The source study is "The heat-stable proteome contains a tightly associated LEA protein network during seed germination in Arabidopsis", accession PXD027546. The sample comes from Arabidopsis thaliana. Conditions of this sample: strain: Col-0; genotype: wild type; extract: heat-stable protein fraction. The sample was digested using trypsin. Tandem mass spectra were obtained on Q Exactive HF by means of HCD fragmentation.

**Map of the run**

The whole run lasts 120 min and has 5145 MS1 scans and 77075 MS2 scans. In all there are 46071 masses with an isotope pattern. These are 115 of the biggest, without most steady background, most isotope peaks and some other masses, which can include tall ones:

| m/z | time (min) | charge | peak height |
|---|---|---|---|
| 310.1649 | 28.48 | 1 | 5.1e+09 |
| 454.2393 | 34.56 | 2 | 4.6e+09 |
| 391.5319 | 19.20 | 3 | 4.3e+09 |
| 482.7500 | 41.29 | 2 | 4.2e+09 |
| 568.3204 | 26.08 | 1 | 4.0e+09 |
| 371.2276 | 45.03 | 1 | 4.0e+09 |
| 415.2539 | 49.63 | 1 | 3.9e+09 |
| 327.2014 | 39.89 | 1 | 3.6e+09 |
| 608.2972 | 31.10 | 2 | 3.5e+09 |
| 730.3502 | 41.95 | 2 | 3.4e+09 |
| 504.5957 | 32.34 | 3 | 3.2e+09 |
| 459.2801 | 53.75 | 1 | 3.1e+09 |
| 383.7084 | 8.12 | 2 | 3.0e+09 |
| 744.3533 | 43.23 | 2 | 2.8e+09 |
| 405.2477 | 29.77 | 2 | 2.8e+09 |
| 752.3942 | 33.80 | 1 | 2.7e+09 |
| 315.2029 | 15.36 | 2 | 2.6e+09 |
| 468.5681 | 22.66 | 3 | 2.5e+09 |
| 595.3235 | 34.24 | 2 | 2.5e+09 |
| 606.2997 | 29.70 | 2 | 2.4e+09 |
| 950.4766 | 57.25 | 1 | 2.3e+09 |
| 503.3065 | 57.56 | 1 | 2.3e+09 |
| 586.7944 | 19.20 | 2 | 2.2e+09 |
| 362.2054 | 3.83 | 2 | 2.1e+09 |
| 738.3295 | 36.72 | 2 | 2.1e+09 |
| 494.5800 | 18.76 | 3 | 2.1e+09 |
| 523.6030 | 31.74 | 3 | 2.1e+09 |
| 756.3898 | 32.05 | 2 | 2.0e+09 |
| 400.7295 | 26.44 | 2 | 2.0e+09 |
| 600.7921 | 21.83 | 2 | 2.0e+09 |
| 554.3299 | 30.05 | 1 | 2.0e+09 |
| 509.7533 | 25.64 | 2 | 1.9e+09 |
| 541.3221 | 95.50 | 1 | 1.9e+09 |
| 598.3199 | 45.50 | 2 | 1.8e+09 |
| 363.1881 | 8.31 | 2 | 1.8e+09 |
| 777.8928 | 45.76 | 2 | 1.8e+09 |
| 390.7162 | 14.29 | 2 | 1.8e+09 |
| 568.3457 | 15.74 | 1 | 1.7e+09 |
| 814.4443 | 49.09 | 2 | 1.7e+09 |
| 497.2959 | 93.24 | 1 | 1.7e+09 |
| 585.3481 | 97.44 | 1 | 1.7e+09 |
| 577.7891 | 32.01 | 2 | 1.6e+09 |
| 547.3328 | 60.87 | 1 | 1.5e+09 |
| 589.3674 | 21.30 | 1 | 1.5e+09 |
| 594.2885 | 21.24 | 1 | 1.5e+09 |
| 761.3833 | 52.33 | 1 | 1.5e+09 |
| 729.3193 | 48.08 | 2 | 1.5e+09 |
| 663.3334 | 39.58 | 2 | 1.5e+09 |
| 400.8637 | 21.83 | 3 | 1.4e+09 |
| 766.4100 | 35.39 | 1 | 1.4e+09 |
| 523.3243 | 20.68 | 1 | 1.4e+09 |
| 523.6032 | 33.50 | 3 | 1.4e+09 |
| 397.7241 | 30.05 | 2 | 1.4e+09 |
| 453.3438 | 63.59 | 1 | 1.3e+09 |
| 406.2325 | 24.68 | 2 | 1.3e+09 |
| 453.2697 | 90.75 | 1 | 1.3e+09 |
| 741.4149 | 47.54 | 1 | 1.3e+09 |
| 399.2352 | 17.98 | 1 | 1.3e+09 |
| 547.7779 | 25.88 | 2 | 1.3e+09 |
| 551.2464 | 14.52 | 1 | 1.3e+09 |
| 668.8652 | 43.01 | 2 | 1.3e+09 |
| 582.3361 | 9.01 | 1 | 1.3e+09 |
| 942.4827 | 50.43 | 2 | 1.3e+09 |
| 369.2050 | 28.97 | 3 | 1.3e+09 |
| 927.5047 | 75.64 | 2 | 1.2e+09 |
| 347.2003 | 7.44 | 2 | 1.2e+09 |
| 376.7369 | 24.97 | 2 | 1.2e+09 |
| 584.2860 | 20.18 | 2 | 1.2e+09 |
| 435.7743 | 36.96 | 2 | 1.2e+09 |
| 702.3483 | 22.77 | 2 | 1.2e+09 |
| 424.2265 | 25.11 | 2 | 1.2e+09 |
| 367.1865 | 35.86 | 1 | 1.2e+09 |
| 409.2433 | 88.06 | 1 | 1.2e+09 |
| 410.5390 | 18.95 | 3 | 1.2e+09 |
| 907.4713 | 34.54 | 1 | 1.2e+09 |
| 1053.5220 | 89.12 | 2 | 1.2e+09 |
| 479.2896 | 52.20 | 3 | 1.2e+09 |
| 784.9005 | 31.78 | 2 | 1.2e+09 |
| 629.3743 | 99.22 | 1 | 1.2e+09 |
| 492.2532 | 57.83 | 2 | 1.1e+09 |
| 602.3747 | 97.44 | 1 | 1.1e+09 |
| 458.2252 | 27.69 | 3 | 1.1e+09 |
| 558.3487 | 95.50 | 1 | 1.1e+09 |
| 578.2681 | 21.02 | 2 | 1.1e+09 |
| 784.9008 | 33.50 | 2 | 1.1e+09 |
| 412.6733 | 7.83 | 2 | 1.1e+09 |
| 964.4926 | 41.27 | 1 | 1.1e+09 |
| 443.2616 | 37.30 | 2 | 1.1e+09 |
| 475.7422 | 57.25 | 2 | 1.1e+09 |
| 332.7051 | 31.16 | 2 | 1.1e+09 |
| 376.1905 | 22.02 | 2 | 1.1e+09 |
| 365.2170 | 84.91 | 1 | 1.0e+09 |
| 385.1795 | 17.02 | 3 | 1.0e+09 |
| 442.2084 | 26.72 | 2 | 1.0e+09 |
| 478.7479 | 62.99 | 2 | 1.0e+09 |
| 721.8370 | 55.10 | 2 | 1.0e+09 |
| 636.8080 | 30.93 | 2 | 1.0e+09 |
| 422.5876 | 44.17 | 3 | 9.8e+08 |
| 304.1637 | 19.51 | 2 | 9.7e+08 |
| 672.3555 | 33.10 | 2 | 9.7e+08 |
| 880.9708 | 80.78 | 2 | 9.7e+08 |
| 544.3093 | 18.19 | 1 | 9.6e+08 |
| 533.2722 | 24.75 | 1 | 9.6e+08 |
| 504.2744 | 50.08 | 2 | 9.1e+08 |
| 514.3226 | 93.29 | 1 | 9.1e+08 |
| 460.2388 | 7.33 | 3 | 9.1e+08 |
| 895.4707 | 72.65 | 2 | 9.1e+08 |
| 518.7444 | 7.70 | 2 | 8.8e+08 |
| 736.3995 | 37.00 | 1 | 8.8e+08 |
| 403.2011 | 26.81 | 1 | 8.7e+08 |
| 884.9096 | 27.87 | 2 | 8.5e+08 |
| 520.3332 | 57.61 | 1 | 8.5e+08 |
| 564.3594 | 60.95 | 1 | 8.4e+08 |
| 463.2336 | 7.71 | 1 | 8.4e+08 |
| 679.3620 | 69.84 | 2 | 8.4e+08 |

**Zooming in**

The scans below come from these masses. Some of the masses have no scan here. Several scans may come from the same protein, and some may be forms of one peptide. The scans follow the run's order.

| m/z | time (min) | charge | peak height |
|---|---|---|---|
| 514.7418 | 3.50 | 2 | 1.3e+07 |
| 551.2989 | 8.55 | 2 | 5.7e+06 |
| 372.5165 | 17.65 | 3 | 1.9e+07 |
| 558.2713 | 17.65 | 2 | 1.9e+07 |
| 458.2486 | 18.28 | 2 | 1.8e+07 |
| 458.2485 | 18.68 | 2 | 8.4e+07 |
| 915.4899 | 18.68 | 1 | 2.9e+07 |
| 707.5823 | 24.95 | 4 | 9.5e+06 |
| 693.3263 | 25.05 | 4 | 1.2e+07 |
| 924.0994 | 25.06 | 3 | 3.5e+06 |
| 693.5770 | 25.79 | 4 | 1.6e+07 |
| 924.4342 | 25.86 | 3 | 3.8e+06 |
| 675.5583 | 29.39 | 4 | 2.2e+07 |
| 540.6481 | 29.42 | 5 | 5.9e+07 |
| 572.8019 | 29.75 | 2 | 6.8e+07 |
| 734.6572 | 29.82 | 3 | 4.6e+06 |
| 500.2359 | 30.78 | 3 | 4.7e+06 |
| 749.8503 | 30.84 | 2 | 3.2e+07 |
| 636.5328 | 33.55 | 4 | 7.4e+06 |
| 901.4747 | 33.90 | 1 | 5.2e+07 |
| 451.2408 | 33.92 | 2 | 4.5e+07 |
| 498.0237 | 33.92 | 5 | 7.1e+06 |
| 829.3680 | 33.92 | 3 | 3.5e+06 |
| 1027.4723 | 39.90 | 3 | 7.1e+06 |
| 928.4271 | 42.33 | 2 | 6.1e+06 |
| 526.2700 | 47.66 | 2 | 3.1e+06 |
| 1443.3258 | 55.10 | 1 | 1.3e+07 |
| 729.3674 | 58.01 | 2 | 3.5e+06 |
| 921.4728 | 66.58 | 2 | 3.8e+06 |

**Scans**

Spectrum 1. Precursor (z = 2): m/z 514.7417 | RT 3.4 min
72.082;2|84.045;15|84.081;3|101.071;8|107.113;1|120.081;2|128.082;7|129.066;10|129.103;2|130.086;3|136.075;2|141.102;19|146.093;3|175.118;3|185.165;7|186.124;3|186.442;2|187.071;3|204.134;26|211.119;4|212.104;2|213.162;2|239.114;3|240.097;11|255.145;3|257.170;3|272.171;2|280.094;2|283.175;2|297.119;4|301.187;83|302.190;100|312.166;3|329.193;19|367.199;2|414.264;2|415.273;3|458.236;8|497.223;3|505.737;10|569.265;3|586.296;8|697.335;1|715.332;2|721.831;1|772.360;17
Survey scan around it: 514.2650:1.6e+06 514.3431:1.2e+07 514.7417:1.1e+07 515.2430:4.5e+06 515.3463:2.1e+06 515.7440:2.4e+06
What it could be:
- QQGEQEGPR - 99%
Interpreted peaks:
| m/z | ion |
|---|---|
| 84.05 | imm. E-H2O |
| 101.07 | a1 |
| 175.12 | y1 |
| 239.11 | b2-H2O |
| 240.10 | b2-NH3 |
| 255.15 | y2-NH3 |
| 272.17 | y2 |
| 297.12 | b3-NH3 |
| 312.17 | y3-NH3 |
| 329.19 | y3 |
| 458.24 | y4 |
| 505.74 | parent-H2O 2+ |
| 569.27 | y5-NH3 |
| 586.30 | y5 |
| 697.34 | y6-H2O |
| 715.33 | y6 |
| 772.36 | y7 |

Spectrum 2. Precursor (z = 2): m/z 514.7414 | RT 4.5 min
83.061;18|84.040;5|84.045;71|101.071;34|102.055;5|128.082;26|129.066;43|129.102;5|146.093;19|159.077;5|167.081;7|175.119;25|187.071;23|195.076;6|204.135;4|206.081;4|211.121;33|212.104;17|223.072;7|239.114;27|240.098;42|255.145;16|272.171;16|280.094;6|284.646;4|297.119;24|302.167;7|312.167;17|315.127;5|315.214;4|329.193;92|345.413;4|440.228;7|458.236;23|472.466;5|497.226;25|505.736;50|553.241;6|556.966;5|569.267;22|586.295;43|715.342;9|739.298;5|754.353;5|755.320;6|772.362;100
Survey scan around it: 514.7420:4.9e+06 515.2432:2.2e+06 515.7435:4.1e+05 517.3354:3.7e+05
The same precursor as scan 1. Shared peaks include that scan's y1, y2, y3, y4, y5, y6 and y7.
What it could be:
- QQGEQEGPR - 99%
Interpreted peaks:
| m/z | ion |
|---|---|
| 84.05 | imm. E-H2O |
| 101.07 | a1 |
| 102.06 | imm. E |
| 159.08 | internal-GE-CO |
| 175.12 | y1 |
| 187.07 | internal-GE |
| 239.11 | b2-H2O |
| 240.10 | b2-NH3 |
| 255.15 | y2-NH3 |
| 272.17 | y2 |
| 284.65 | y5-H2O 2+ |
| 297.12 | b3-NH3 |
| 312.17 | y3-NH3 |
| 315.13 | internal-QGE |
| 329.19 | y3 |
| 440.23 | y4-H2O |
| 458.24 | y4 |
| 505.74 | parent-H2O 2+ |
| 553.24 | b5-H2O |
| 569.27 | y5-NH3 |
| 586.30 | y5 |
| 715.34 | y6 |
| 739.30 | b7-H2O |
| 754.35 | y7-H2O |
| 772.36 | y7 |

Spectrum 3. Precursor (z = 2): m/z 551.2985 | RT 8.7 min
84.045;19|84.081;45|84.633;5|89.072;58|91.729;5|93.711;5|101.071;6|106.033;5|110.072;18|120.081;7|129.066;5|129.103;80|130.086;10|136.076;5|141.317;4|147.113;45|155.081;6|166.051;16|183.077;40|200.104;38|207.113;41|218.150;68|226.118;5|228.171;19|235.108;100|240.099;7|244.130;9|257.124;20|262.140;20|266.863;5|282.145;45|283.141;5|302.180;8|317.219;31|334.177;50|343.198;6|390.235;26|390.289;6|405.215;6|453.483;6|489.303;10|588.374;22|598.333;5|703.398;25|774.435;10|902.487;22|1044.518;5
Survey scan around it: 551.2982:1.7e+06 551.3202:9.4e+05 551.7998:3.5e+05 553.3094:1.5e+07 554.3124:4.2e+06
What it could be:
- AQGAADVVKDK - 99%
Interpreted peaks:
| m/z | ion |
|---|---|
| 84.05 | imm. Q-NH3 |
| 84.08 | imm. K-NH3 |
| 101.07 | imm. Q |
| 129.10 | y1-H2O |
| 130.09 | y1-NH3 |
| 147.11 | y1 |
| 183.08 | b2-NH3 |
| 200.10 | b2 |
| 240.10 | b3-NH3 |
| 244.13 | y2-H2O |
| 257.12 | b3 |
| 262.14 | y2 |
| 343.20 | y6-H2O 2+ |
| 390.24 | y3 |
| 489.30 | y4 |
| 588.37 | y5 |
| 703.40 | y6 |
| 774.44 | y7 |
| 902.49 | y9 |

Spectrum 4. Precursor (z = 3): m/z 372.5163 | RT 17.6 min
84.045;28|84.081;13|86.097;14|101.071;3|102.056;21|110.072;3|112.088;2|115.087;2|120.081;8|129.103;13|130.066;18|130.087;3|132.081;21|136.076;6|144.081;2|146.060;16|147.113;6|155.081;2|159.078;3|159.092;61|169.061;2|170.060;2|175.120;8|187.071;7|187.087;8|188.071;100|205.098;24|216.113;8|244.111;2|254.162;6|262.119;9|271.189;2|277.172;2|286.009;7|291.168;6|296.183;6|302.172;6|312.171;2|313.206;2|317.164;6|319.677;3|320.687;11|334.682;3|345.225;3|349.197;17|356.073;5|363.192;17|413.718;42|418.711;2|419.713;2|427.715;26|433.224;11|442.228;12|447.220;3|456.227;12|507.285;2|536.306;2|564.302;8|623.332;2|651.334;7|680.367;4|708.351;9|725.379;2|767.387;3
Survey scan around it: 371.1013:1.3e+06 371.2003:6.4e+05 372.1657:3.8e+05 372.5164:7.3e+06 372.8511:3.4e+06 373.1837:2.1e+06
What it could be:
- RRPGGGSGEGW - 99%
Interpreted peaks:
| m/z | ion |
|---|---|
| 84.05 | imm. E-H2O |
| 102.06 | imm. E |
| 112.09 | imm. R-NH3 |
| 159.09 | imm. W |
| 187.09 | y1-H2O |
| 205.10 | y1 |
| 262.12 | y2 |
| 291.17 | b6 2+ |
| 296.18 | b2-NH3 |
| 313.21 | b2 |
| 334.68 | b7 2+ |
| 363.19 | b8 2+ |
| 418.71 | b9-H2O 2+ |
| 427.72 | b9 2+ |
| 447.22 | b10-H2O 2+ |
| 456.23 | b10 2+ |
| 507.29 | b5-NH3 |
| 564.30 | b6-NH3 |
| 651.33 | b7-NH3 |
| 708.35 | b8-NH3 |
| 725.38 | b8 |

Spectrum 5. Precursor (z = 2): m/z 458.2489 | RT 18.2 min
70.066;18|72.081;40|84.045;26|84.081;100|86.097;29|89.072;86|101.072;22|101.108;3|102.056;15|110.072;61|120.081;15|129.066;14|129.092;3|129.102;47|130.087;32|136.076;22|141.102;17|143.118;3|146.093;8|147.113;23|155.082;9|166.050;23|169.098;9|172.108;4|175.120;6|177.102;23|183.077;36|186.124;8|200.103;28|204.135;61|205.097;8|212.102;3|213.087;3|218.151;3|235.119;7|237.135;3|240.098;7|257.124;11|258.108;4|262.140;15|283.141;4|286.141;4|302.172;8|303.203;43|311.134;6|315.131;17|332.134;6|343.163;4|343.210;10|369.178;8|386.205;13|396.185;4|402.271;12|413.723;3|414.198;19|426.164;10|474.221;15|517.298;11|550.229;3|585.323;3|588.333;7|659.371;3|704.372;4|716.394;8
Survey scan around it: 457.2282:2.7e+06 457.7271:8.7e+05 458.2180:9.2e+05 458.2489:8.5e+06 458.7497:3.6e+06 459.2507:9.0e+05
What it could be: no peptide assigned

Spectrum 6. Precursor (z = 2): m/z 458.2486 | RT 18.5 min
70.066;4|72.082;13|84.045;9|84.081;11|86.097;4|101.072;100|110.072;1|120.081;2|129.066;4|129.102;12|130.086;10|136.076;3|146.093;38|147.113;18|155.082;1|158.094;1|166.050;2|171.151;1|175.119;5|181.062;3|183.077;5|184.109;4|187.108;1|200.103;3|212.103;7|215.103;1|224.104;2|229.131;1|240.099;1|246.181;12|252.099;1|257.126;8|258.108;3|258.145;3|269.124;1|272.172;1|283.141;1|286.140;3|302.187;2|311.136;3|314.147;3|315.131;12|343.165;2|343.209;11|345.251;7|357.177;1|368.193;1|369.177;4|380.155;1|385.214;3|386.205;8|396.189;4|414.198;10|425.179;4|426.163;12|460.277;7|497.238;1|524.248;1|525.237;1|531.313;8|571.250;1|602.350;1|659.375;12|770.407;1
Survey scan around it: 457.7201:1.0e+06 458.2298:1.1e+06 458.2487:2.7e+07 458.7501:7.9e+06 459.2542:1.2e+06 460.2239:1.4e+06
What it could be:
- (+57.02)-AQGAADVVK - 90%
Interpreted peaks:
| m/z | ion |
|---|---|
| 72.08 | imm. V |
| 84.05 | imm. Q-NH3 |
| 84.08 | imm. K-NH3 |
| 101.07 | a1 |
| 129.07 | b1 |
| 129.10 | y1-H2O |
| 130.09 | y1-NH3 |
| 147.11 | y1 |
| 187.11 | internal-DV-CO |
| 200.10 | internal-GAA |
| 215.10 | internal-DV |
| 229.13 | a2 |
| 240.10 | b2-NH3 |
| 246.18 | y2 |
| 257.13 | b2 |
| 258.11 | internal-AAD |
| 286.14 | internal-ADV |
| 314.15 | b3 |
| 315.13 | internal-GAAD |
| 345.25 | y3 |
| 357.18 | internal-AADV |
| 385.21 | y8-H2O 2+ |
| 460.28 | y4 |
| 531.31 | y5 |
| 571.25 | b6 |
| 602.35 | y6 |
| 659.38 | y7 |
| 770.41 | y8-NH3 |

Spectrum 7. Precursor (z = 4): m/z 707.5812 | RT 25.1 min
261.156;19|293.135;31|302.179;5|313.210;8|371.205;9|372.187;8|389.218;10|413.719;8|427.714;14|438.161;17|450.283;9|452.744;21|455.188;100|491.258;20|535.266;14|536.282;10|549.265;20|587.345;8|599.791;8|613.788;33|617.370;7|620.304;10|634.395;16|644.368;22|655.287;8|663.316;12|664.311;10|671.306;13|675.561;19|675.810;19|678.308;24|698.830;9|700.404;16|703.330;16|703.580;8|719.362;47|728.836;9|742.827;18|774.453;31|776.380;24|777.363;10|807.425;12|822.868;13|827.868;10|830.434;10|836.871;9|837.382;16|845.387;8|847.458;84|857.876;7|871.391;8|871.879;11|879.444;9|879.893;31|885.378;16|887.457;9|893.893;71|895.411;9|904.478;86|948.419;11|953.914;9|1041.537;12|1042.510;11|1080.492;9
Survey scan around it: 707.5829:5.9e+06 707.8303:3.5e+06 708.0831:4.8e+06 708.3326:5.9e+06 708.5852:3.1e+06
What it could be:
- RRPGGGSGEGWEEESTNHPYH(+57.02)FRK - 70%
- none of these - 30%
Interpreted peaks:
| m/z | ion |
|---|---|
| 313.21 | b2 |
| 427.71 | b9 2+ |
| 450.28 | y3 |
| 452.74 | y6 2+ |
| 549.27 | b11 2+ |
| 613.79 | b12 2+ |
| 620.30 | y9-NH3 2+ |
| 644.37 | y4 |
| 678.31 | b13 2+ |
| 703.33 | parent-NH3 4+ |
| 703.58 | parent-NH3 4+ isotope |
| 742.83 | b14 2+ |
| 807.43 | y5 |
| 827.87 | b16-H2O 2+ |
| 836.87 | b16 2+ |
| 885.38 | b17-NH3 2+ |
| 887.46 | y6-NH3 |
| 893.89 | b17 2+ |
| 904.48 | y6 |
| 953.91 | b18-NH3 2+ |
| 1041.54 | y7 |
| 1080.49 | y17 2+ |

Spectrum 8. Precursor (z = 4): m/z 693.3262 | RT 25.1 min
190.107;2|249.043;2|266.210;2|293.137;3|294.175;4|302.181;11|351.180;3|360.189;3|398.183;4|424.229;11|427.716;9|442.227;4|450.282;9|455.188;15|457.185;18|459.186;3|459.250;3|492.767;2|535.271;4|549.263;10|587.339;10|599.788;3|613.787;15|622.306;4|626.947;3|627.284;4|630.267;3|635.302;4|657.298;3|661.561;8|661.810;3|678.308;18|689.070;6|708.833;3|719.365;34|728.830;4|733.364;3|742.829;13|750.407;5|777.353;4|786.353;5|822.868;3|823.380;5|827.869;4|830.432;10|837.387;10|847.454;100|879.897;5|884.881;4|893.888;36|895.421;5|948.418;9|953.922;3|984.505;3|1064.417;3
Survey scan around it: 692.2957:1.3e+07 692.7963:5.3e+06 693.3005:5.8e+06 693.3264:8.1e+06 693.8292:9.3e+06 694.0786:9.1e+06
What it could be:
- RRPGGGSGEGWEEESTNHPYHFRK - 99%
Interpreted peaks:
| m/z | ion |
|---|---|
| 294.18 | y4 2+ |
| 398.18 | internal-HPY |
| 424.23 | y6 2+ |
| 427.72 | b9 2+ |
| 450.28 | y3 |
| 492.77 | y7 2+ |
| 549.26 | b11 2+ |
| 587.34 | y4 |
| 613.79 | b12 2+ |
| 635.30 | y10-NH3 2+ |
| 678.31 | b13 2+ |
| 689.07 | parent-NH3 4+ |
| 733.36 | y5-NH3 |
| 742.83 | b14 2+ |
| 750.41 | y5 |
| 777.35 | b15-H2O 2+ |
| 786.35 | b15 2+ |
| 823.38 | b22 3+ |
| 827.87 | b16-H2O 2+ |
| 830.43 | y6-NH3 |
| 837.39 | y13 2+ |
| 847.45 | y6 |
| 884.88 | b17-H2O 2+ |
| 893.89 | b17 2+ |
| 953.92 | b18-NH3 2+ |
| 984.51 | y7 |

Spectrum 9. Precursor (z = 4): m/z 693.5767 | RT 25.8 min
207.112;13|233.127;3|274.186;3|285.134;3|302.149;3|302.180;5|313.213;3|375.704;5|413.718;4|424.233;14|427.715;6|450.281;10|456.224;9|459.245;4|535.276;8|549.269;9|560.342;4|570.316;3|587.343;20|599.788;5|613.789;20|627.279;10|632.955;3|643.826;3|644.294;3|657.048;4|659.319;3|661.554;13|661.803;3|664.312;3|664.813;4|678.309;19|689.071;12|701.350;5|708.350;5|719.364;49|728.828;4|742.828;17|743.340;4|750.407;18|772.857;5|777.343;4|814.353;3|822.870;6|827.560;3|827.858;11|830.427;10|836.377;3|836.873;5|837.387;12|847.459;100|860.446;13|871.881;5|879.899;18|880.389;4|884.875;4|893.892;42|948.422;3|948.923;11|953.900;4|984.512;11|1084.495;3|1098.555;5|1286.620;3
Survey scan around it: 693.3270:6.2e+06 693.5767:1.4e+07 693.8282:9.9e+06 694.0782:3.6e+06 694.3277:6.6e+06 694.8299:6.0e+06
What it could be:
- RRPGGGSGEGWEEESTNHPYHFRK isolated at M+1 - 99%
Interpreted peaks:
| m/z | ion |
|---|---|
| 285.13 | internal-HF |
| 313.21 | b2 |
| 375.70 | y5 2+ |
| 424.23 | y6 2+ |
| 427.72 | b9 2+ |
| 450.28 | y3 |
| 456.22 | b10 2+ |
| 549.27 | b11 2+ |
| 570.32 | y4-NH3 |
| 587.34 | y4 |
| 613.79 | b12 2+ |
| 643.83 | y10 2+ |
| 678.31 | b13 2+ |
| 689.07 | parent-NH3 4+ |
| 701.35 | internal-PYHFR |
| 708.35 | y11 2+ |
| 742.83 | b14 2+ |
| 750.41 | y5 |
| 772.86 | y12 2+ |
| 777.34 | b15-H2O 2+ |
| 827.86 | b16-H2O 2+ |
| 830.43 | y6-NH3 |
| 836.87 | b16 2+ |
| 837.39 | y13 2+ |
| 847.46 | y6 |
| 884.88 | b17-H2O 2+ |
| 893.89 | b17 2+ |
| 953.90 | b18-NH3 2+ |
| 984.51 | y7 |
| 1098.56 | y8 |
| 1286.62 | y10 |

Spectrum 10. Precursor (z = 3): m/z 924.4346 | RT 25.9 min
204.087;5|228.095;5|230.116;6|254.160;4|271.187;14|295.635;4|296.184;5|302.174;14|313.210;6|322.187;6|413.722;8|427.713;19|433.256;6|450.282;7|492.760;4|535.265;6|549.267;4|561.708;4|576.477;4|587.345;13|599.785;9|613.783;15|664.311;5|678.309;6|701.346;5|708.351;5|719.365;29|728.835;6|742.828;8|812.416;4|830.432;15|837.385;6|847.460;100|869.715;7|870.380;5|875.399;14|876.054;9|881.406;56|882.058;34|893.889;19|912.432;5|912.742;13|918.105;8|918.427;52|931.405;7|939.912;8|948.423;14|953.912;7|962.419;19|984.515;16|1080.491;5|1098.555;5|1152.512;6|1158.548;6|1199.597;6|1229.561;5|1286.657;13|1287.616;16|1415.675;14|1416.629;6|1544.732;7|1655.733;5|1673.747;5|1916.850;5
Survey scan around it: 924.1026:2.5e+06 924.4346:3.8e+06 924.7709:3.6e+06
What it could be:
- RRPGGGSGEGWEEESTNHPYHFRK isolated at M+1 - 99%
Interpreted peaks:
| m/z | ion |
|---|---|
| 254.16 | internal-RP |
| 296.18 | b2-NH3 |
| 313.21 | b2 |
| 427.71 | b9 2+ |
| 433.26 | y3-NH3 |
| 450.28 | y3 |
| 492.76 | y7 2+ |
| 549.27 | b11 2+ |
| 587.35 | y4 |
| 613.78 | b12 2+ |
| 678.31 | b13 2+ |
| 701.35 | internal-PYHFR |
| 708.35 | y11 2+ |
| 742.83 | b14 2+ |
| 830.43 | y6-NH3 |
| 837.39 | y13 2+ |
| 847.46 | y6 |
| 893.89 | b17 2+ |
| 918.11 | parent-H2O 3+ |
| 918.43 | parent-NH3 3+ |
| 953.91 | b18-NH3 2+ |
| 962.42 | b18 2+ |
| 984.52 | y7 |
| 1080.49 | b11-NH3 |
| 1098.56 | y8 |
| 1152.51 | y20 2+ |
| 1199.60 | y9 |
| 1229.56 | y22 2+ |
| 1286.66 | y10 |
| 1415.68 | y11 |
| 1544.73 | y12 |
| 1655.73 | b16-NH3 |
| 1673.75 | y13 |
| 1916.85 | y15 |

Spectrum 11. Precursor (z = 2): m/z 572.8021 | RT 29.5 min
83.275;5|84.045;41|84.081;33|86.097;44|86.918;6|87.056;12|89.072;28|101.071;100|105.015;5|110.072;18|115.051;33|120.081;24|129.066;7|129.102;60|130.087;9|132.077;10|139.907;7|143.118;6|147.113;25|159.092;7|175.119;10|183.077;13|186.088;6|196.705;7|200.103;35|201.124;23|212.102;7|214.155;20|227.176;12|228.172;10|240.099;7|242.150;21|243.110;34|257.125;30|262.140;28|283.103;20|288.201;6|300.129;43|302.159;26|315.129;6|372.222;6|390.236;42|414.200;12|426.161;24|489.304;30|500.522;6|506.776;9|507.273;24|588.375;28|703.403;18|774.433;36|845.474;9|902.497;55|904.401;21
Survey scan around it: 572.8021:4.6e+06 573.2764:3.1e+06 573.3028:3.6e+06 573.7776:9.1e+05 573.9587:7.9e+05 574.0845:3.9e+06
Relative to scan 3, the neutral mass is about 43.01 Da heavier. Recurring here: scan 3's y1, y2, y3, y4, y5, y6, y7 and y9. Shifted by that mass: scan 3's b2 to 243.11, b3 to 300.13.
What it could be:
- (+43.01)-AQGAADVVKDK - 90%
Interpreted peaks:
| m/z | ion |
|---|---|
| 84.05 | imm. Q-NH3 |
| 84.08 | imm. K-NH3 |
| 87.06 | a1 |
| 101.07 | imm. Q |
| 115.05 | b1 |
| 129.10 | y1-H2O |
| 130.09 | y1-NH3 |
| 147.11 | y1 |
| 200.10 | internal-GAA |
| 243.11 | b2 |
| 257.13 | internal-QGA |
| 262.14 | y2 |
| 283.10 | b3-NH3 |
| 300.13 | b3 |
| 315.13 | internal-GAAD |
| 372.22 | y3-H2O |
| 390.24 | y3 |
| 489.30 | y4 |
| 506.78 | y10-H2O 2+ |
| 507.27 | y10-NH3 2+ |
| 588.38 | y5 |
| 703.40 | y6 |
| 774.43 | y7 |
| 845.47 | y8 |
| 902.50 | y9 |

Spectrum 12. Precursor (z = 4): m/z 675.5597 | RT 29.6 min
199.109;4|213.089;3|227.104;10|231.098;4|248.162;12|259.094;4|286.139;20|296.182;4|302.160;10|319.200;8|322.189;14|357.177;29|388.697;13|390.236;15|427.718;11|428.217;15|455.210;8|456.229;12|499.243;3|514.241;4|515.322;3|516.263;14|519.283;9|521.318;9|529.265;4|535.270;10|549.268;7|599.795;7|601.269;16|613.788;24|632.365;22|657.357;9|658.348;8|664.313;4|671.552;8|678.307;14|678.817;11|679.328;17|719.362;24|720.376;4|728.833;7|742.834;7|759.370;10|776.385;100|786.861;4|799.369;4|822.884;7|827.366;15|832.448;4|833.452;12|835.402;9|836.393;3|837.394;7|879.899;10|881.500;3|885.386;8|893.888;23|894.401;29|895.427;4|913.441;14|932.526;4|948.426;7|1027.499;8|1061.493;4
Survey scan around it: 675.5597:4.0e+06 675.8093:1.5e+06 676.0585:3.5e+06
Relative to scan 8, this peptide measures about 71.07 Da lighter. Shared peaks include scan 8's b9 2+, b11 2+, b12 2+, b13 2+, b14 2+ and b17 2+. Shifted by that mass, divided by the ion's charge: scan 8's y4 to 516.26 (y3 here), y5 to 679.33 (y4 here), y6 to 776.39 (y5 here), y6 2+ to 388.70 (y5 2+ here), y7 to 913.44 (y6 here).
What it could be:
- RRPGGGSGEGWEEESTNHPYH(+57.02)FR - 90%
Interpreted peaks:
| m/z | ion |
|---|---|
| 231.10 | internal-EE-CO |
| 259.09 | internal-EE |
| 296.18 | b2-NH3 |
| 322.19 | y2 |
| 388.70 | y5 2+ |
| 427.72 | b9 2+ |
| 456.23 | b10 2+ |
| 499.24 | y3-NH3 |
| 514.24 | y7 2+ |
| 516.26 | y3 |
| 549.27 | b11 2+ |
| 613.79 | b12 2+ |
| 678.31 | b13 2+ |
| 679.33 | y4 |
| 742.83 | b14 2+ |
| 759.37 | y5-NH3 |
| 776.39 | y5 |
| 837.39 | b9-NH3 |
| 885.39 | b17-NH3 2+ |
| 893.89 | b17 2+ |
| 894.40 | b10-NH3 |
| 913.44 | y6 |
| 1027.50 | y7 |

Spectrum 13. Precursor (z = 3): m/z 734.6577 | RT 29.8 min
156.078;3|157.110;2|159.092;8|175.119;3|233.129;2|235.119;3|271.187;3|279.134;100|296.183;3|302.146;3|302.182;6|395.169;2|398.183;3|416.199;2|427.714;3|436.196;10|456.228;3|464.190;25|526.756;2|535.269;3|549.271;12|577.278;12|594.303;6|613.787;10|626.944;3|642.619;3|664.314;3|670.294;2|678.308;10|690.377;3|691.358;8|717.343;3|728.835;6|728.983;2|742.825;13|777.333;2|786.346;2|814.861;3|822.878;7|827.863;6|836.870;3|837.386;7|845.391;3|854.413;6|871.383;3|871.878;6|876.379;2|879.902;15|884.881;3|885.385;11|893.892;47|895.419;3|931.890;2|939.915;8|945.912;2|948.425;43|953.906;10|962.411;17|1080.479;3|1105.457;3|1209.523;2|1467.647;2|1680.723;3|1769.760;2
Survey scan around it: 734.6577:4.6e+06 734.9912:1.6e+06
Compared with scan 8, this peptide measures about 568.32 Da lighter. The peaks in common include scan 8's b9 2+, b11 2+, b12 2+, b13 2+, b14 2+, b15 2+ and b17 2+. Moved by the same mass: that scan's y6 to 279.13 (y2 here).
What it could be:
- RRPGGGSGEGWEEESTNHPY - 99%
Interpreted peaks:
| m/z | ion |
|---|---|
| 157.11 | b2 2+ |
| 159.09 | imm. W |
| 235.12 | internal-HP |
| 279.13 | y2 |
| 296.18 | b2-NH3 |
| 398.18 | y3-H2O |
| 416.20 | y3 |
| 427.71 | b9 2+ |
| 456.23 | b10 2+ |
| 549.27 | b11 2+ |
| 613.79 | b12 2+ |
| 678.31 | b13 2+ |
| 728.98 | parent-NH3 3+ |
| 742.83 | b14 2+ |
| 777.33 | b15-H2O 2+ |
| 786.35 | b15 2+ |
| 827.86 | b16-H2O 2+ |
| 836.87 | b16 2+ |
| 837.39 | b9-NH3 |
| 854.41 | b9 |
| 884.88 | b17-H2O 2+ |
| 885.39 | b17-NH3 2+ |
| 893.89 | b17 2+ |
| 953.91 | b18-NH3 2+ |
| 962.41 | b18 2+ |
| 1080.48 | b11-NH3 |
| 1105.46 | y9 |
| 1209.52 | b12-NH3 |
| 1467.65 | b14-NH3 |
| 1769.76 | b17-NH3 |

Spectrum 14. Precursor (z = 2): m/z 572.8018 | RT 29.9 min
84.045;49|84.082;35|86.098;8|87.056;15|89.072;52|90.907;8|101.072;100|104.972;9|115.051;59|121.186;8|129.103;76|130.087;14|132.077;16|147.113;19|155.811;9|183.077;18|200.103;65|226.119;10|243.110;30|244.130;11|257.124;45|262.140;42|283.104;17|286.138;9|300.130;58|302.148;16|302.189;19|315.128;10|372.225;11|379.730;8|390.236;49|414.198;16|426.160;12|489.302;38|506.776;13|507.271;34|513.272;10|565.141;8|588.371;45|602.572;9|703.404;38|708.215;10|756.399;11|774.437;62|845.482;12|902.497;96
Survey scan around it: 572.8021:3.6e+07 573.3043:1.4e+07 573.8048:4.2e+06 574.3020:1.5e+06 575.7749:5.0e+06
The same precursor as scan 11 and at about the same time. The peaks in common include that scan's y2, y3, y4, y5, y6, y7, y8 and y9.
What it could be:
- (+43.01)-AQGAADVVKDK - 90%
Interpreted peaks:
| m/z | ion |
|---|---|
| 84.05 | imm. Q-NH3 |
| 84.08 | imm. K-NH3 |
| 87.06 | a1 |
| 101.07 | imm. Q |
| 115.05 | b1 |
| 129.10 | y1-H2O |
| 130.09 | y1-NH3 |
| 147.11 | y1 |
| 200.10 | internal-GAA |
| 243.11 | b2 |
| 244.13 | y2-H2O |
| 257.12 | internal-QGA |
| 262.14 | y2 |
| 283.10 | b3-NH3 |
| 286.14 | internal-ADV |
| 300.13 | b3 |
| 372.23 | y3-H2O |
| 390.24 | y3 |
| 489.30 | y4 |
| 506.78 | y10-H2O 2+ |
| 507.27 | y10-NH3 2+ |
| 588.37 | y5 |
| 703.40 | y6 |
| 774.44 | y7 |
| 845.48 | y8 |
| 902.50 | y9 |

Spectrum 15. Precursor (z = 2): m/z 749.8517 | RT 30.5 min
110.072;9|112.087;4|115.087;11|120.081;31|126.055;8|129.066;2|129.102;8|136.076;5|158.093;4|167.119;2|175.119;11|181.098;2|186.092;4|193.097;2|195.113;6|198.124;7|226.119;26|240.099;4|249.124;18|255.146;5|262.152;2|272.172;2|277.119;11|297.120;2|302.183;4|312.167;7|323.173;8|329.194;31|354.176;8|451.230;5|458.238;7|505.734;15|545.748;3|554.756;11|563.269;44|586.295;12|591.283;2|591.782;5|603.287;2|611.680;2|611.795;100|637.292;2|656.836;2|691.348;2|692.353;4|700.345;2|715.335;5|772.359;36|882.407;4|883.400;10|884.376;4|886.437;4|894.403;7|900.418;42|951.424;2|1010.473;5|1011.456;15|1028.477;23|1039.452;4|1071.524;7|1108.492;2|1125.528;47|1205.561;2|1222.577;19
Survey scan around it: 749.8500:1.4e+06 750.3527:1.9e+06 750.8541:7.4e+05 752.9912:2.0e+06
Compared with scan 1, this peptide measures about 470.22 Da heavier. The peaks in common include scan 1's y1, y2, y3, y4, y5, y6 and y7.
What it could be:
- FEPPQQGEQEGPR - 99%
Interpreted peaks:
| m/z | ion |
|---|---|
| 112.09 | imm. R-NH3 |
| 120.08 | imm. F |
| 158.09 | y1-NH3 |
| 167.12 | internal-PP-CO |
| 175.12 | y1 |
| 195.11 | internal-PP |
| 198.12 | internal-PQ-CO |
| 226.12 | internal-PQ |
| 249.12 | a2 |
| 255.15 | y2-NH3 |
| 272.17 | y2 |
| 277.12 | b2 |
| 312.17 | y3-NH3 |
| 323.17 | internal-PPQ |
| 329.19 | y3 |
| 354.18 | internal-PQQ |
| 451.23 | internal-PPQQ |
| 458.24 | y4 |
| 505.73 | y9-H2O 2+ |
| 554.76 | y10-NH3 2+ |
| 563.27 | y10 2+ |
| 586.30 | y5 |
| 603.29 | y11-NH3 2+ |
| 611.80 | y11 2+ |
| 637.29 | internal-PPQQGE |
| 715.34 | y6 |
| 772.36 | y7 |
| 882.41 | y8-H2O |
| 883.40 | y8-NH3 |
| 900.42 | y8 |
| 1010.47 | y9-H2O |
| 1011.46 | y9-NH3 |
| 1028.48 | y9 |
| 1125.53 | y10 |
| 1205.56 | y11-NH3 |
| 1222.58 | y11 |

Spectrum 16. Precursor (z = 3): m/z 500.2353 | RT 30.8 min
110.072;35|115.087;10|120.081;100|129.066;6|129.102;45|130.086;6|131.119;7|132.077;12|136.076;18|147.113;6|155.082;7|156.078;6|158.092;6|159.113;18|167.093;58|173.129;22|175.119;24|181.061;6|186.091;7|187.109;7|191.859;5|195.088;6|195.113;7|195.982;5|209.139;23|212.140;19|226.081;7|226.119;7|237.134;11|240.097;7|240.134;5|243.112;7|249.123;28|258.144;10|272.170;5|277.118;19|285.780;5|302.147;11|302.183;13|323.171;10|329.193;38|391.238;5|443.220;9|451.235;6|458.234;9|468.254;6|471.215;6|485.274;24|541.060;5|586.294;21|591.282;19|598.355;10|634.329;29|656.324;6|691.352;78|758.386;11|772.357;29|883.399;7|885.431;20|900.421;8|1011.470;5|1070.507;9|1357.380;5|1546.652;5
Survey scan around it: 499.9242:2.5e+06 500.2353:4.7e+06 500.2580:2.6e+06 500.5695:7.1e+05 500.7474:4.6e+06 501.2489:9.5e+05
The same neutral mass as scan 15, in a different charge state and at about the same time. The peaks in common include that scan's b2, y1, y2, y3, y4, y5, y7 and y8.
What it could be:
- FEPPQQGEQEGPR - 99%
Interpreted peaks:
| m/z | ion |
|---|---|
| 120.08 | imm. F |
| 158.09 | y1-NH3 |
| 175.12 | y1 |
| 249.12 | a2 |
| 272.17 | y2 |
| 277.12 | b2 |
| 323.17 | internal-PPQ |
| 329.19 | y3 |
| 458.23 | y4 |
| 471.22 | b4 |
| 586.29 | y5 |
| 772.36 | y7 |
| 883.40 | y8-NH3 |
| 900.42 | y8 |

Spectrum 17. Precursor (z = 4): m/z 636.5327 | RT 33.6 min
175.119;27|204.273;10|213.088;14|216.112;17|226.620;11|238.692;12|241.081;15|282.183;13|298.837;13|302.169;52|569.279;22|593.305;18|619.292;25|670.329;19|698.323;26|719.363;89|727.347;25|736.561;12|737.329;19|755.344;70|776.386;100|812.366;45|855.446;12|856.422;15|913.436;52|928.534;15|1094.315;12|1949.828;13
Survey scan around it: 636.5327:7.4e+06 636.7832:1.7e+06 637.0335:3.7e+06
What it could be:
- RPGGGSGEGWEEESTNH(+57.02)PYHFR - 10%
- RPGGGSGEGWEE(+57.02)ESTNHPYHFR - 10%
- RPGGGSGEGWEEE(+57.02)STNHPYHFR - 10%
- RPGGGSGEGWEEESTNHPYH(+57.02)FR - 5%
- none of these - 65%
Too few site-determining ions to place the modification firmly.
Interpreted peaks for the leading candidate:
| m/z | ion |
|---|---|
| 175.12 | y1 |
| 569.28 | b7 |
| 670.33 | a8 |
| 698.32 | b8 |
| 719.36 | y5 |
| 727.35 | a9 |
| 737.33 | y11 2+ |
| 755.34 | b9 |
| 913.44 | y6 |

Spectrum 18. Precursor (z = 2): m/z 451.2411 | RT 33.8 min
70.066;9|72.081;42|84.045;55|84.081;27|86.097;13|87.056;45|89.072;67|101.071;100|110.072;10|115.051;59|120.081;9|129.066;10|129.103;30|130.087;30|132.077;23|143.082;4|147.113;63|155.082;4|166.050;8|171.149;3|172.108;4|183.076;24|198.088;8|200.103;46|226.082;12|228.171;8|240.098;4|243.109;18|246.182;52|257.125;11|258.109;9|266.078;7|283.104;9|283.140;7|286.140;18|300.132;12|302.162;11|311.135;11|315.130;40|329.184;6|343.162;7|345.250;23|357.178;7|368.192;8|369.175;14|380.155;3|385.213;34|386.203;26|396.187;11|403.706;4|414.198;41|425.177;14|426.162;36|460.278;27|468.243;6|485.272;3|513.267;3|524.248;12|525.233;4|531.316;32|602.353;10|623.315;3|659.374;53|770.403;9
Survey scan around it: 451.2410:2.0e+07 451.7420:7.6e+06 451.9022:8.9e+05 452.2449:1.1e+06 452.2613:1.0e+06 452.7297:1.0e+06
Against scan 14, this peptide measures about 243.12 Da lighter. Shared peaks include that scan's b1, b2, b3 and y1. Shifted by that mass: scan 14's y4 to 246.18 (y2 here), y5 to 345.25 (y3 here), y6 to 460.28 (y4 here), y7 to 531.32 (y5 here), y8 to 602.35 (y6 here).
What it could be:
- (+43.01)-AQGAADVVK - 85%
- none of these - 15%
Interpreted peaks:
| m/z | ion |
|---|---|
| 72.08 | imm. V |
| 84.05 | imm. Q-NH3 |
| 84.08 | imm. K-NH3 |
| 87.06 | a1 |
| 101.07 | imm. Q |
| 115.05 | b1 |
| 129.07 | internal-GA |
| 129.10 | y1-H2O |
| 130.09 | y1-NH3 |
| 143.08 | internal-AA |
| 147.11 | y1 |
| 200.10 | internal-GAA |
| 226.08 | b2-NH3 |
| 228.17 | y2-H2O |
| 243.11 | b2 |
| 246.18 | y2 |
| 257.13 | internal-QGA |
| 258.11 | internal-AAD |
| 283.10 | b3-NH3 |
| 286.14 | internal-ADV |
| 300.13 | b3 |
| 315.13 | internal-GAAD |
| 345.25 | y3 |
| 357.18 | internal-AADV |
| 385.21 | y8-H2O 2+ |
| 425.18 | b5-NH3 |
| 460.28 | y4 |
| 531.32 | y5 |
| 602.35 | y6 |
| 659.37 | y7 |
| 770.40 | y8-NH3 |

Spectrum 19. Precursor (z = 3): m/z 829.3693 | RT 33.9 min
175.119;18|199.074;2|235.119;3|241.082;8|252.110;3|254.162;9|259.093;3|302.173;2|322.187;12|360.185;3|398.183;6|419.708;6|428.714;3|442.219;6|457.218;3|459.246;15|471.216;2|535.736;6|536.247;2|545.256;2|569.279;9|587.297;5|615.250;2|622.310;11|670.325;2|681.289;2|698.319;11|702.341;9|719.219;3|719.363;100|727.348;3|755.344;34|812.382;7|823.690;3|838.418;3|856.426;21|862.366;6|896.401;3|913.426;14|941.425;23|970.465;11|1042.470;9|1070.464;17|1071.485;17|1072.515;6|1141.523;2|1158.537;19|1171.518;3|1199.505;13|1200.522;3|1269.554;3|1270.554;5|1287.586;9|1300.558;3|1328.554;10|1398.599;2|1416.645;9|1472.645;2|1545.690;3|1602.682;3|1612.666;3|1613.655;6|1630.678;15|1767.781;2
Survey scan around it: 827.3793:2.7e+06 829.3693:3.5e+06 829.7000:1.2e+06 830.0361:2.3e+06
What it could be:
- RPGGGSGEGWEEESTNHPYHFR - 99%
Interpreted peaks:
| m/z | ion |
|---|---|
| 175.12 | y1 |
| 235.12 | internal-HP |
| 241.08 | internal-EE-H2O |
| 252.11 | internal-NH |
| 254.16 | b2 |
| 259.09 | internal-EE |
| 322.19 | y2 |
| 360.19 | y5 2+ |
| 398.18 | internal-HPY |
| 428.71 | y6 2+ |
| 442.22 | y3-NH3 |
| 459.25 | y3 |
| 471.22 | b10 2+ |
| 535.74 | b11 2+ |
| 569.28 | b7 |
| 622.31 | y4 |
| 670.33 | a8 |
| 681.29 | b8-NH3 |
| 698.32 | b8 |
| 702.34 | y5-NH3 |
| 719.36 | y5 |
| 727.35 | a9 |
| 755.34 | b9 |
| 823.69 | parent-NH3 3+ |
| 856.43 | y6 |
| 913.43 | a10 |
| 941.43 | b10 |
| 970.47 | y7 |
| 1042.47 | a11 |
| 1070.46 | b11 |
| 1141.52 | y9-NH3 |
| 1158.54 | y9 |
| 1171.52 | a12 |
| 1199.51 | b12 |
| 1270.55 | y10-NH3 |
| 1287.59 | y10 |
| 1300.56 | a13 |
| 1328.55 | b13 |
| 1416.65 | y11 |
| 1545.69 | y12 |
| 1602.68 | a16 |
| 1612.67 | b16-H2O |
| 1613.66 | b16-NH3 |
| 1630.68 | b16 |

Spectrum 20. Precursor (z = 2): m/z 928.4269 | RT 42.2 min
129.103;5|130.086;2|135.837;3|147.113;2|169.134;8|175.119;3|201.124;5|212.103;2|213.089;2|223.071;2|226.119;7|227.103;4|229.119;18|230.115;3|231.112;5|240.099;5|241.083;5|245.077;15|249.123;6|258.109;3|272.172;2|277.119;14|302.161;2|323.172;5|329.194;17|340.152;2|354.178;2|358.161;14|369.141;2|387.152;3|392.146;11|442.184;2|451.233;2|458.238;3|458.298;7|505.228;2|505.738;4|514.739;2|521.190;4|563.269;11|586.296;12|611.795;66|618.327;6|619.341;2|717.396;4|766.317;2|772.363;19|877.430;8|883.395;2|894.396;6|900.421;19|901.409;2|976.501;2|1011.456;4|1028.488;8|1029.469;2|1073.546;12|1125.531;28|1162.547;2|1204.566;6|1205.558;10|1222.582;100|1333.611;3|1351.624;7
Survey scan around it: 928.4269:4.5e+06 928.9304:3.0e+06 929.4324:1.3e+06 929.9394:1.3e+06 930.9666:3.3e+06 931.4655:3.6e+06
Compared with scan 15, the neutral mass is about 357.15 Da heavier. Recurring here: scan 15's y5, y7, y8, y9, y10, y10 2+, y11 and y11 2+.
What it could be:
- IDEFEPPQQGEQEGPR - 99%
Interpreted peaks:
| m/z | ion |
|---|---|
| 175.12 | y1 |
| 201.12 | a2 |
| 226.12 | internal-PQ |
| 227.10 | internal-EP |
| 229.12 | b2 |
| 230.12 | internal-EQ-CO |
| 240.10 | internal-EQ-H2O |
| 245.08 | internal-DE |
| 249.12 | internal-EF-CO |
| 258.11 | internal-EQ |
| 272.17 | y2 |
| 277.12 | internal-EF |
| 323.17 | internal-PPQ |
| 329.19 | y3 |
| 340.15 | b3-H2O |
| 354.18 | internal-PQQ |
| 358.16 | b3 |
| 369.14 | internal-EQE-H2O |
| 387.15 | internal-EQE |
| 392.15 | internal-DEF |
| 451.23 | internal-PPQQ |
| 458.24 | y4 |
| 505.23 | b4 |
| 505.74 | y9-H2O 2+ |
| 514.74 | y9 2+ |
| 521.19 | internal-DEFE |
| 563.27 | y10 2+ |
| 586.30 | y5 |
| 611.80 | y11 2+ |
| 772.36 | y7 |
| 883.40 | y8-NH3 |
| 900.42 | y8 |
| 1011.46 | y9-NH3 |
| 1028.49 | y9 |
| 1125.53 | y10 |
| 1204.57 | y11-H2O |
| 1205.56 | y11-NH3 |
| 1222.58 | y11 |
| 1333.61 | y12-H2O |
| 1351.62 | y12 |

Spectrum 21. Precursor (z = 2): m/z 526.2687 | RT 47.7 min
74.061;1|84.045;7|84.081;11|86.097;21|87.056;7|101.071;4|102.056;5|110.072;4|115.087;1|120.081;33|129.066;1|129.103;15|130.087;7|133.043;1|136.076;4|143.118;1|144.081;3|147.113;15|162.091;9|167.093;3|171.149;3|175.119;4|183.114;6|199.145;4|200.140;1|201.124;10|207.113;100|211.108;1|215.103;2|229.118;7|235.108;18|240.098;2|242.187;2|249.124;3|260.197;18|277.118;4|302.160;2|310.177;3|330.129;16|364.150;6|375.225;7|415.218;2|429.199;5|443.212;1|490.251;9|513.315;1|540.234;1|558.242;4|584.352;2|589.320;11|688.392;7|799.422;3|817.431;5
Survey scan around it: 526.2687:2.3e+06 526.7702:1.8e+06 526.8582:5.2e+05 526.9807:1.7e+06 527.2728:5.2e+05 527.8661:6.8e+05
What it could be:
- SFEVVDDIK - 99%
Interpreted peaks:
| m/z | ion |
|---|---|
| 84.05 | imm. E-H2O |
| 84.08 | imm. K-NH3 |
| 86.10 | imm. L/I |
| 102.06 | imm. E |
| 120.08 | imm. F |
| 129.10 | y1-H2O |
| 130.09 | y1-NH3 |
| 147.11 | y1 |
| 171.15 | internal-VV-CO |
| 199.15 | internal-VV |
| 201.12 | internal-EV-CO |
| 207.11 | a2 |
| 211.11 | internal-EV-H2O |
| 215.10 | internal-VD |
| 229.12 | internal-EV |
| 235.11 | b2 |
| 242.19 | y2-H2O |
| 249.12 | internal-FE-CO |
| 260.20 | y2 |
| 277.12 | internal-FE |
| 330.13 | internal-VDD |
| 364.15 | b3 |
| 375.23 | y3 |
| 429.20 | internal-VVDD |
| 443.21 | internal-EVVD |
| 490.25 | y4 |
| 589.32 | y5 |
| 688.39 | y6 |
| 799.42 | y7-H2O |
| 817.43 | y7 |

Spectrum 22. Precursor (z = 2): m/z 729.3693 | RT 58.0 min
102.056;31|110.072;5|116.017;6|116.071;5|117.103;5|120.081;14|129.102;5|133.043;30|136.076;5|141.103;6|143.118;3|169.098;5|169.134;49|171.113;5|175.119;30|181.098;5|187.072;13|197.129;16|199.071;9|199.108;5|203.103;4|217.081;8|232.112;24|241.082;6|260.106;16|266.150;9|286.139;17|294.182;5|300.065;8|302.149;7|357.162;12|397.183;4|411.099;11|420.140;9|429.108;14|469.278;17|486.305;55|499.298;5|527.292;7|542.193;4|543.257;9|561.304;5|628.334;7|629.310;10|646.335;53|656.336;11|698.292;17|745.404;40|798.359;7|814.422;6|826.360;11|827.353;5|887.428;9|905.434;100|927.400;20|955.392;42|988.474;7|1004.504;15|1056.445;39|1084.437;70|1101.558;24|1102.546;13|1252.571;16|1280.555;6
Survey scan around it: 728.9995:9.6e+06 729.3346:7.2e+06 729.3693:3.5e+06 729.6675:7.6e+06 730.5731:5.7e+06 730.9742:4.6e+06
What it could be:
- DAVALTGGPDWEVK - 90%
Interpreted peaks:
| m/z | ion |
|---|---|
| 102.06 | imm. E |
| 129.10 | y1-H2O |
| 187.07 | b2 |
| 286.14 | b3 |
| 561.30 | y4 |
| 628.33 | b7 |
| 887.43 | y8 |
| 988.47 | y9 |
| 1101.56 | y10 |

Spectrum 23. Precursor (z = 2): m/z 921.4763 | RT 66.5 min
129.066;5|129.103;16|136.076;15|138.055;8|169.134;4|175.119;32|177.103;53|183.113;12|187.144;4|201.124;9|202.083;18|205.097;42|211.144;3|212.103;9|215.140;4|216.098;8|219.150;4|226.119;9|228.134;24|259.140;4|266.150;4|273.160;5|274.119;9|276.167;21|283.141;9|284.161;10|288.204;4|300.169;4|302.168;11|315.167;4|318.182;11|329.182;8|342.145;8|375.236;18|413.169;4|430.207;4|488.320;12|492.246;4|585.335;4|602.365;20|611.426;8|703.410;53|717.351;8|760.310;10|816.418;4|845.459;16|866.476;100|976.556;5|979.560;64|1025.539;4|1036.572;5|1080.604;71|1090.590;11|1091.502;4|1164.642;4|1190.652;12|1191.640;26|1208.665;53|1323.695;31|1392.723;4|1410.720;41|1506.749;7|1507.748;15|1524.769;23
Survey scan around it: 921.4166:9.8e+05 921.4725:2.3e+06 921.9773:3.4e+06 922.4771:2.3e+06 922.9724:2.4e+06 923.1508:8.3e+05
What it could be:
- GFLNSDQTLYTNLVTR - 99%
Interpreted peaks:
| m/z | ion |
|---|---|
| 136.08 | imm. Y |
| 175.12 | y1 |
| 177.10 | a2 |
| 183.11 | internal-VT-H2O |
| 187.14 | internal-TL-CO |
| 201.12 | internal-VT |
| 202.08 | internal-NS |
| 205.10 | b2 |
| 215.14 | internal-TL |
| 216.10 | internal-TN |
| 228.13 | internal-LN |
| 259.14 | y2-NH3 |
| 276.17 | y2 |
| 300.17 | b3-H2O |
| 315.17 | internal-LNS |
| 318.18 | b3 |
| 329.18 | internal-TNL |
| 375.24 | y3 |
| 488.32 | y4 |
| 492.25 | internal-LYTN |
| 585.34 | y5-NH3 |
| 602.37 | y5 |
| 703.41 | y6 |
| 866.48 | y7 |
| 979.56 | y8 |
| 1080.60 | y9 |
| 1190.65 | y10-H2O |
| 1191.64 | y10-NH3 |
| 1208.67 | y10 |
| 1323.70 | y11 |
| 1392.72 | y12-H2O |
| 1410.72 | y12 |
| 1506.75 | y13-H2O |
| 1507.75 | y13-NH3 |
| 1524.77 | y13 |

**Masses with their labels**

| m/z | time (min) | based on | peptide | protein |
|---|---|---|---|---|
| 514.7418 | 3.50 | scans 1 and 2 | QQGEQEGPR | PAP85 |
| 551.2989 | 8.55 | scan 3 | AQGAADVVKDK | ABR |
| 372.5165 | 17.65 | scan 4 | RRPGGGSGEGW | PAP85 |
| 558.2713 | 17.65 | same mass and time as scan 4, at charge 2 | RRPGGGSGEGW | PAP85 |
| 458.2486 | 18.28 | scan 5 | unknown | - |
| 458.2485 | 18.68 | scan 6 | (+57.02)-AQGAADVVK | ABR |
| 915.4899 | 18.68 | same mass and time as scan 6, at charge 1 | (+57.02)-AQGAADVVK | ABR |
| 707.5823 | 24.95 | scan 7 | RRPGGGSGEGWEEESTNHPYH(+57.02)FRK (uncertain) | PAP85, if the peptide is right |
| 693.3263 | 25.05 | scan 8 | RRPGGGSGEGWEEESTNHPYHFRK | PAP85 |
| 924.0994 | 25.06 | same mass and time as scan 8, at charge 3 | RRPGGGSGEGWEEESTNHPYHFRK | PAP85 |
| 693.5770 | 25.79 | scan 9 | RRPGGGSGEGWEEESTNHPYHFRK isolated at M+1 | PAP85 |
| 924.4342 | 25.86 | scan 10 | RRPGGGSGEGWEEESTNHPYHFRK isolated at M+1 | PAP85 |
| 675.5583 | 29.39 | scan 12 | RRPGGGSGEGWEEESTNHPYH(+57.02)FR | PAP85 |
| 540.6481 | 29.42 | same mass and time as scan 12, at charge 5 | RRPGGGSGEGWEEESTNHPYH(+57.02)FR | PAP85 |
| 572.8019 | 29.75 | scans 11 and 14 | (+43.01)-AQGAADVVKDK | ABR |
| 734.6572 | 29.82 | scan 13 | RRPGGGSGEGWEEESTNHPY | PAP85 |
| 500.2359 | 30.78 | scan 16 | FEPPQQGEQEGPR | PAP85 |
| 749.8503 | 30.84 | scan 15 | FEPPQQGEQEGPR | PAP85 |
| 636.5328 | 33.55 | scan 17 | RPGGGSGEGWEEESTNH(+57.02)PYHFR (only a guess) | PAP85, if the peptide is right |
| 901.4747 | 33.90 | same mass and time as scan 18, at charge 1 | (+43.01)-AQGAADVVK | ABR |
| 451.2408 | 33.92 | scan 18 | (+43.01)-AQGAADVVK | ABR |
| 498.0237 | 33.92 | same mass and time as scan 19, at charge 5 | RPGGGSGEGWEEESTNHPYHFR | PAP85 |
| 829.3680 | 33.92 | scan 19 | RPGGGSGEGWEEESTNHPYHFR | PAP85 |
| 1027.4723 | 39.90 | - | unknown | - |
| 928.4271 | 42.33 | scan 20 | IDEFEPPQQGEQEGPR | PAP85 |
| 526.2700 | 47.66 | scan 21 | SFEVVDDIK | PER17 |
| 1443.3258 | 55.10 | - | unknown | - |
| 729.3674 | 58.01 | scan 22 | DAVALTGGPDWEVK | PER17 |
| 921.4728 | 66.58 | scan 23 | GFLNSDQTLYTNLVTR | PER17 |

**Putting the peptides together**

- Scans 1, 2, 4, 8, 9, 10, 12, 13, 15, 16, 19 and 20: 8 peptides of Vicilin-like seed storage protein At3g22640 (PAP85, Q9LUJ7). These scans cover residues 29-68 of its 486 residues. Scans 7 and 17 may belong here too.
- Scans 3, 6, 11, 14 and 18: 2 peptides of AT3g02480/F16B3_11 (ABR, Q9M892). These scans cover residues 51-61 of its 68 residues.
- Scans 21, 22 and 23: 3 peptides of Peroxidase 17 (PER17, Q9SJZ2). These scans cover residues 97-105, 128-141 and 261-276 of its 329 residues.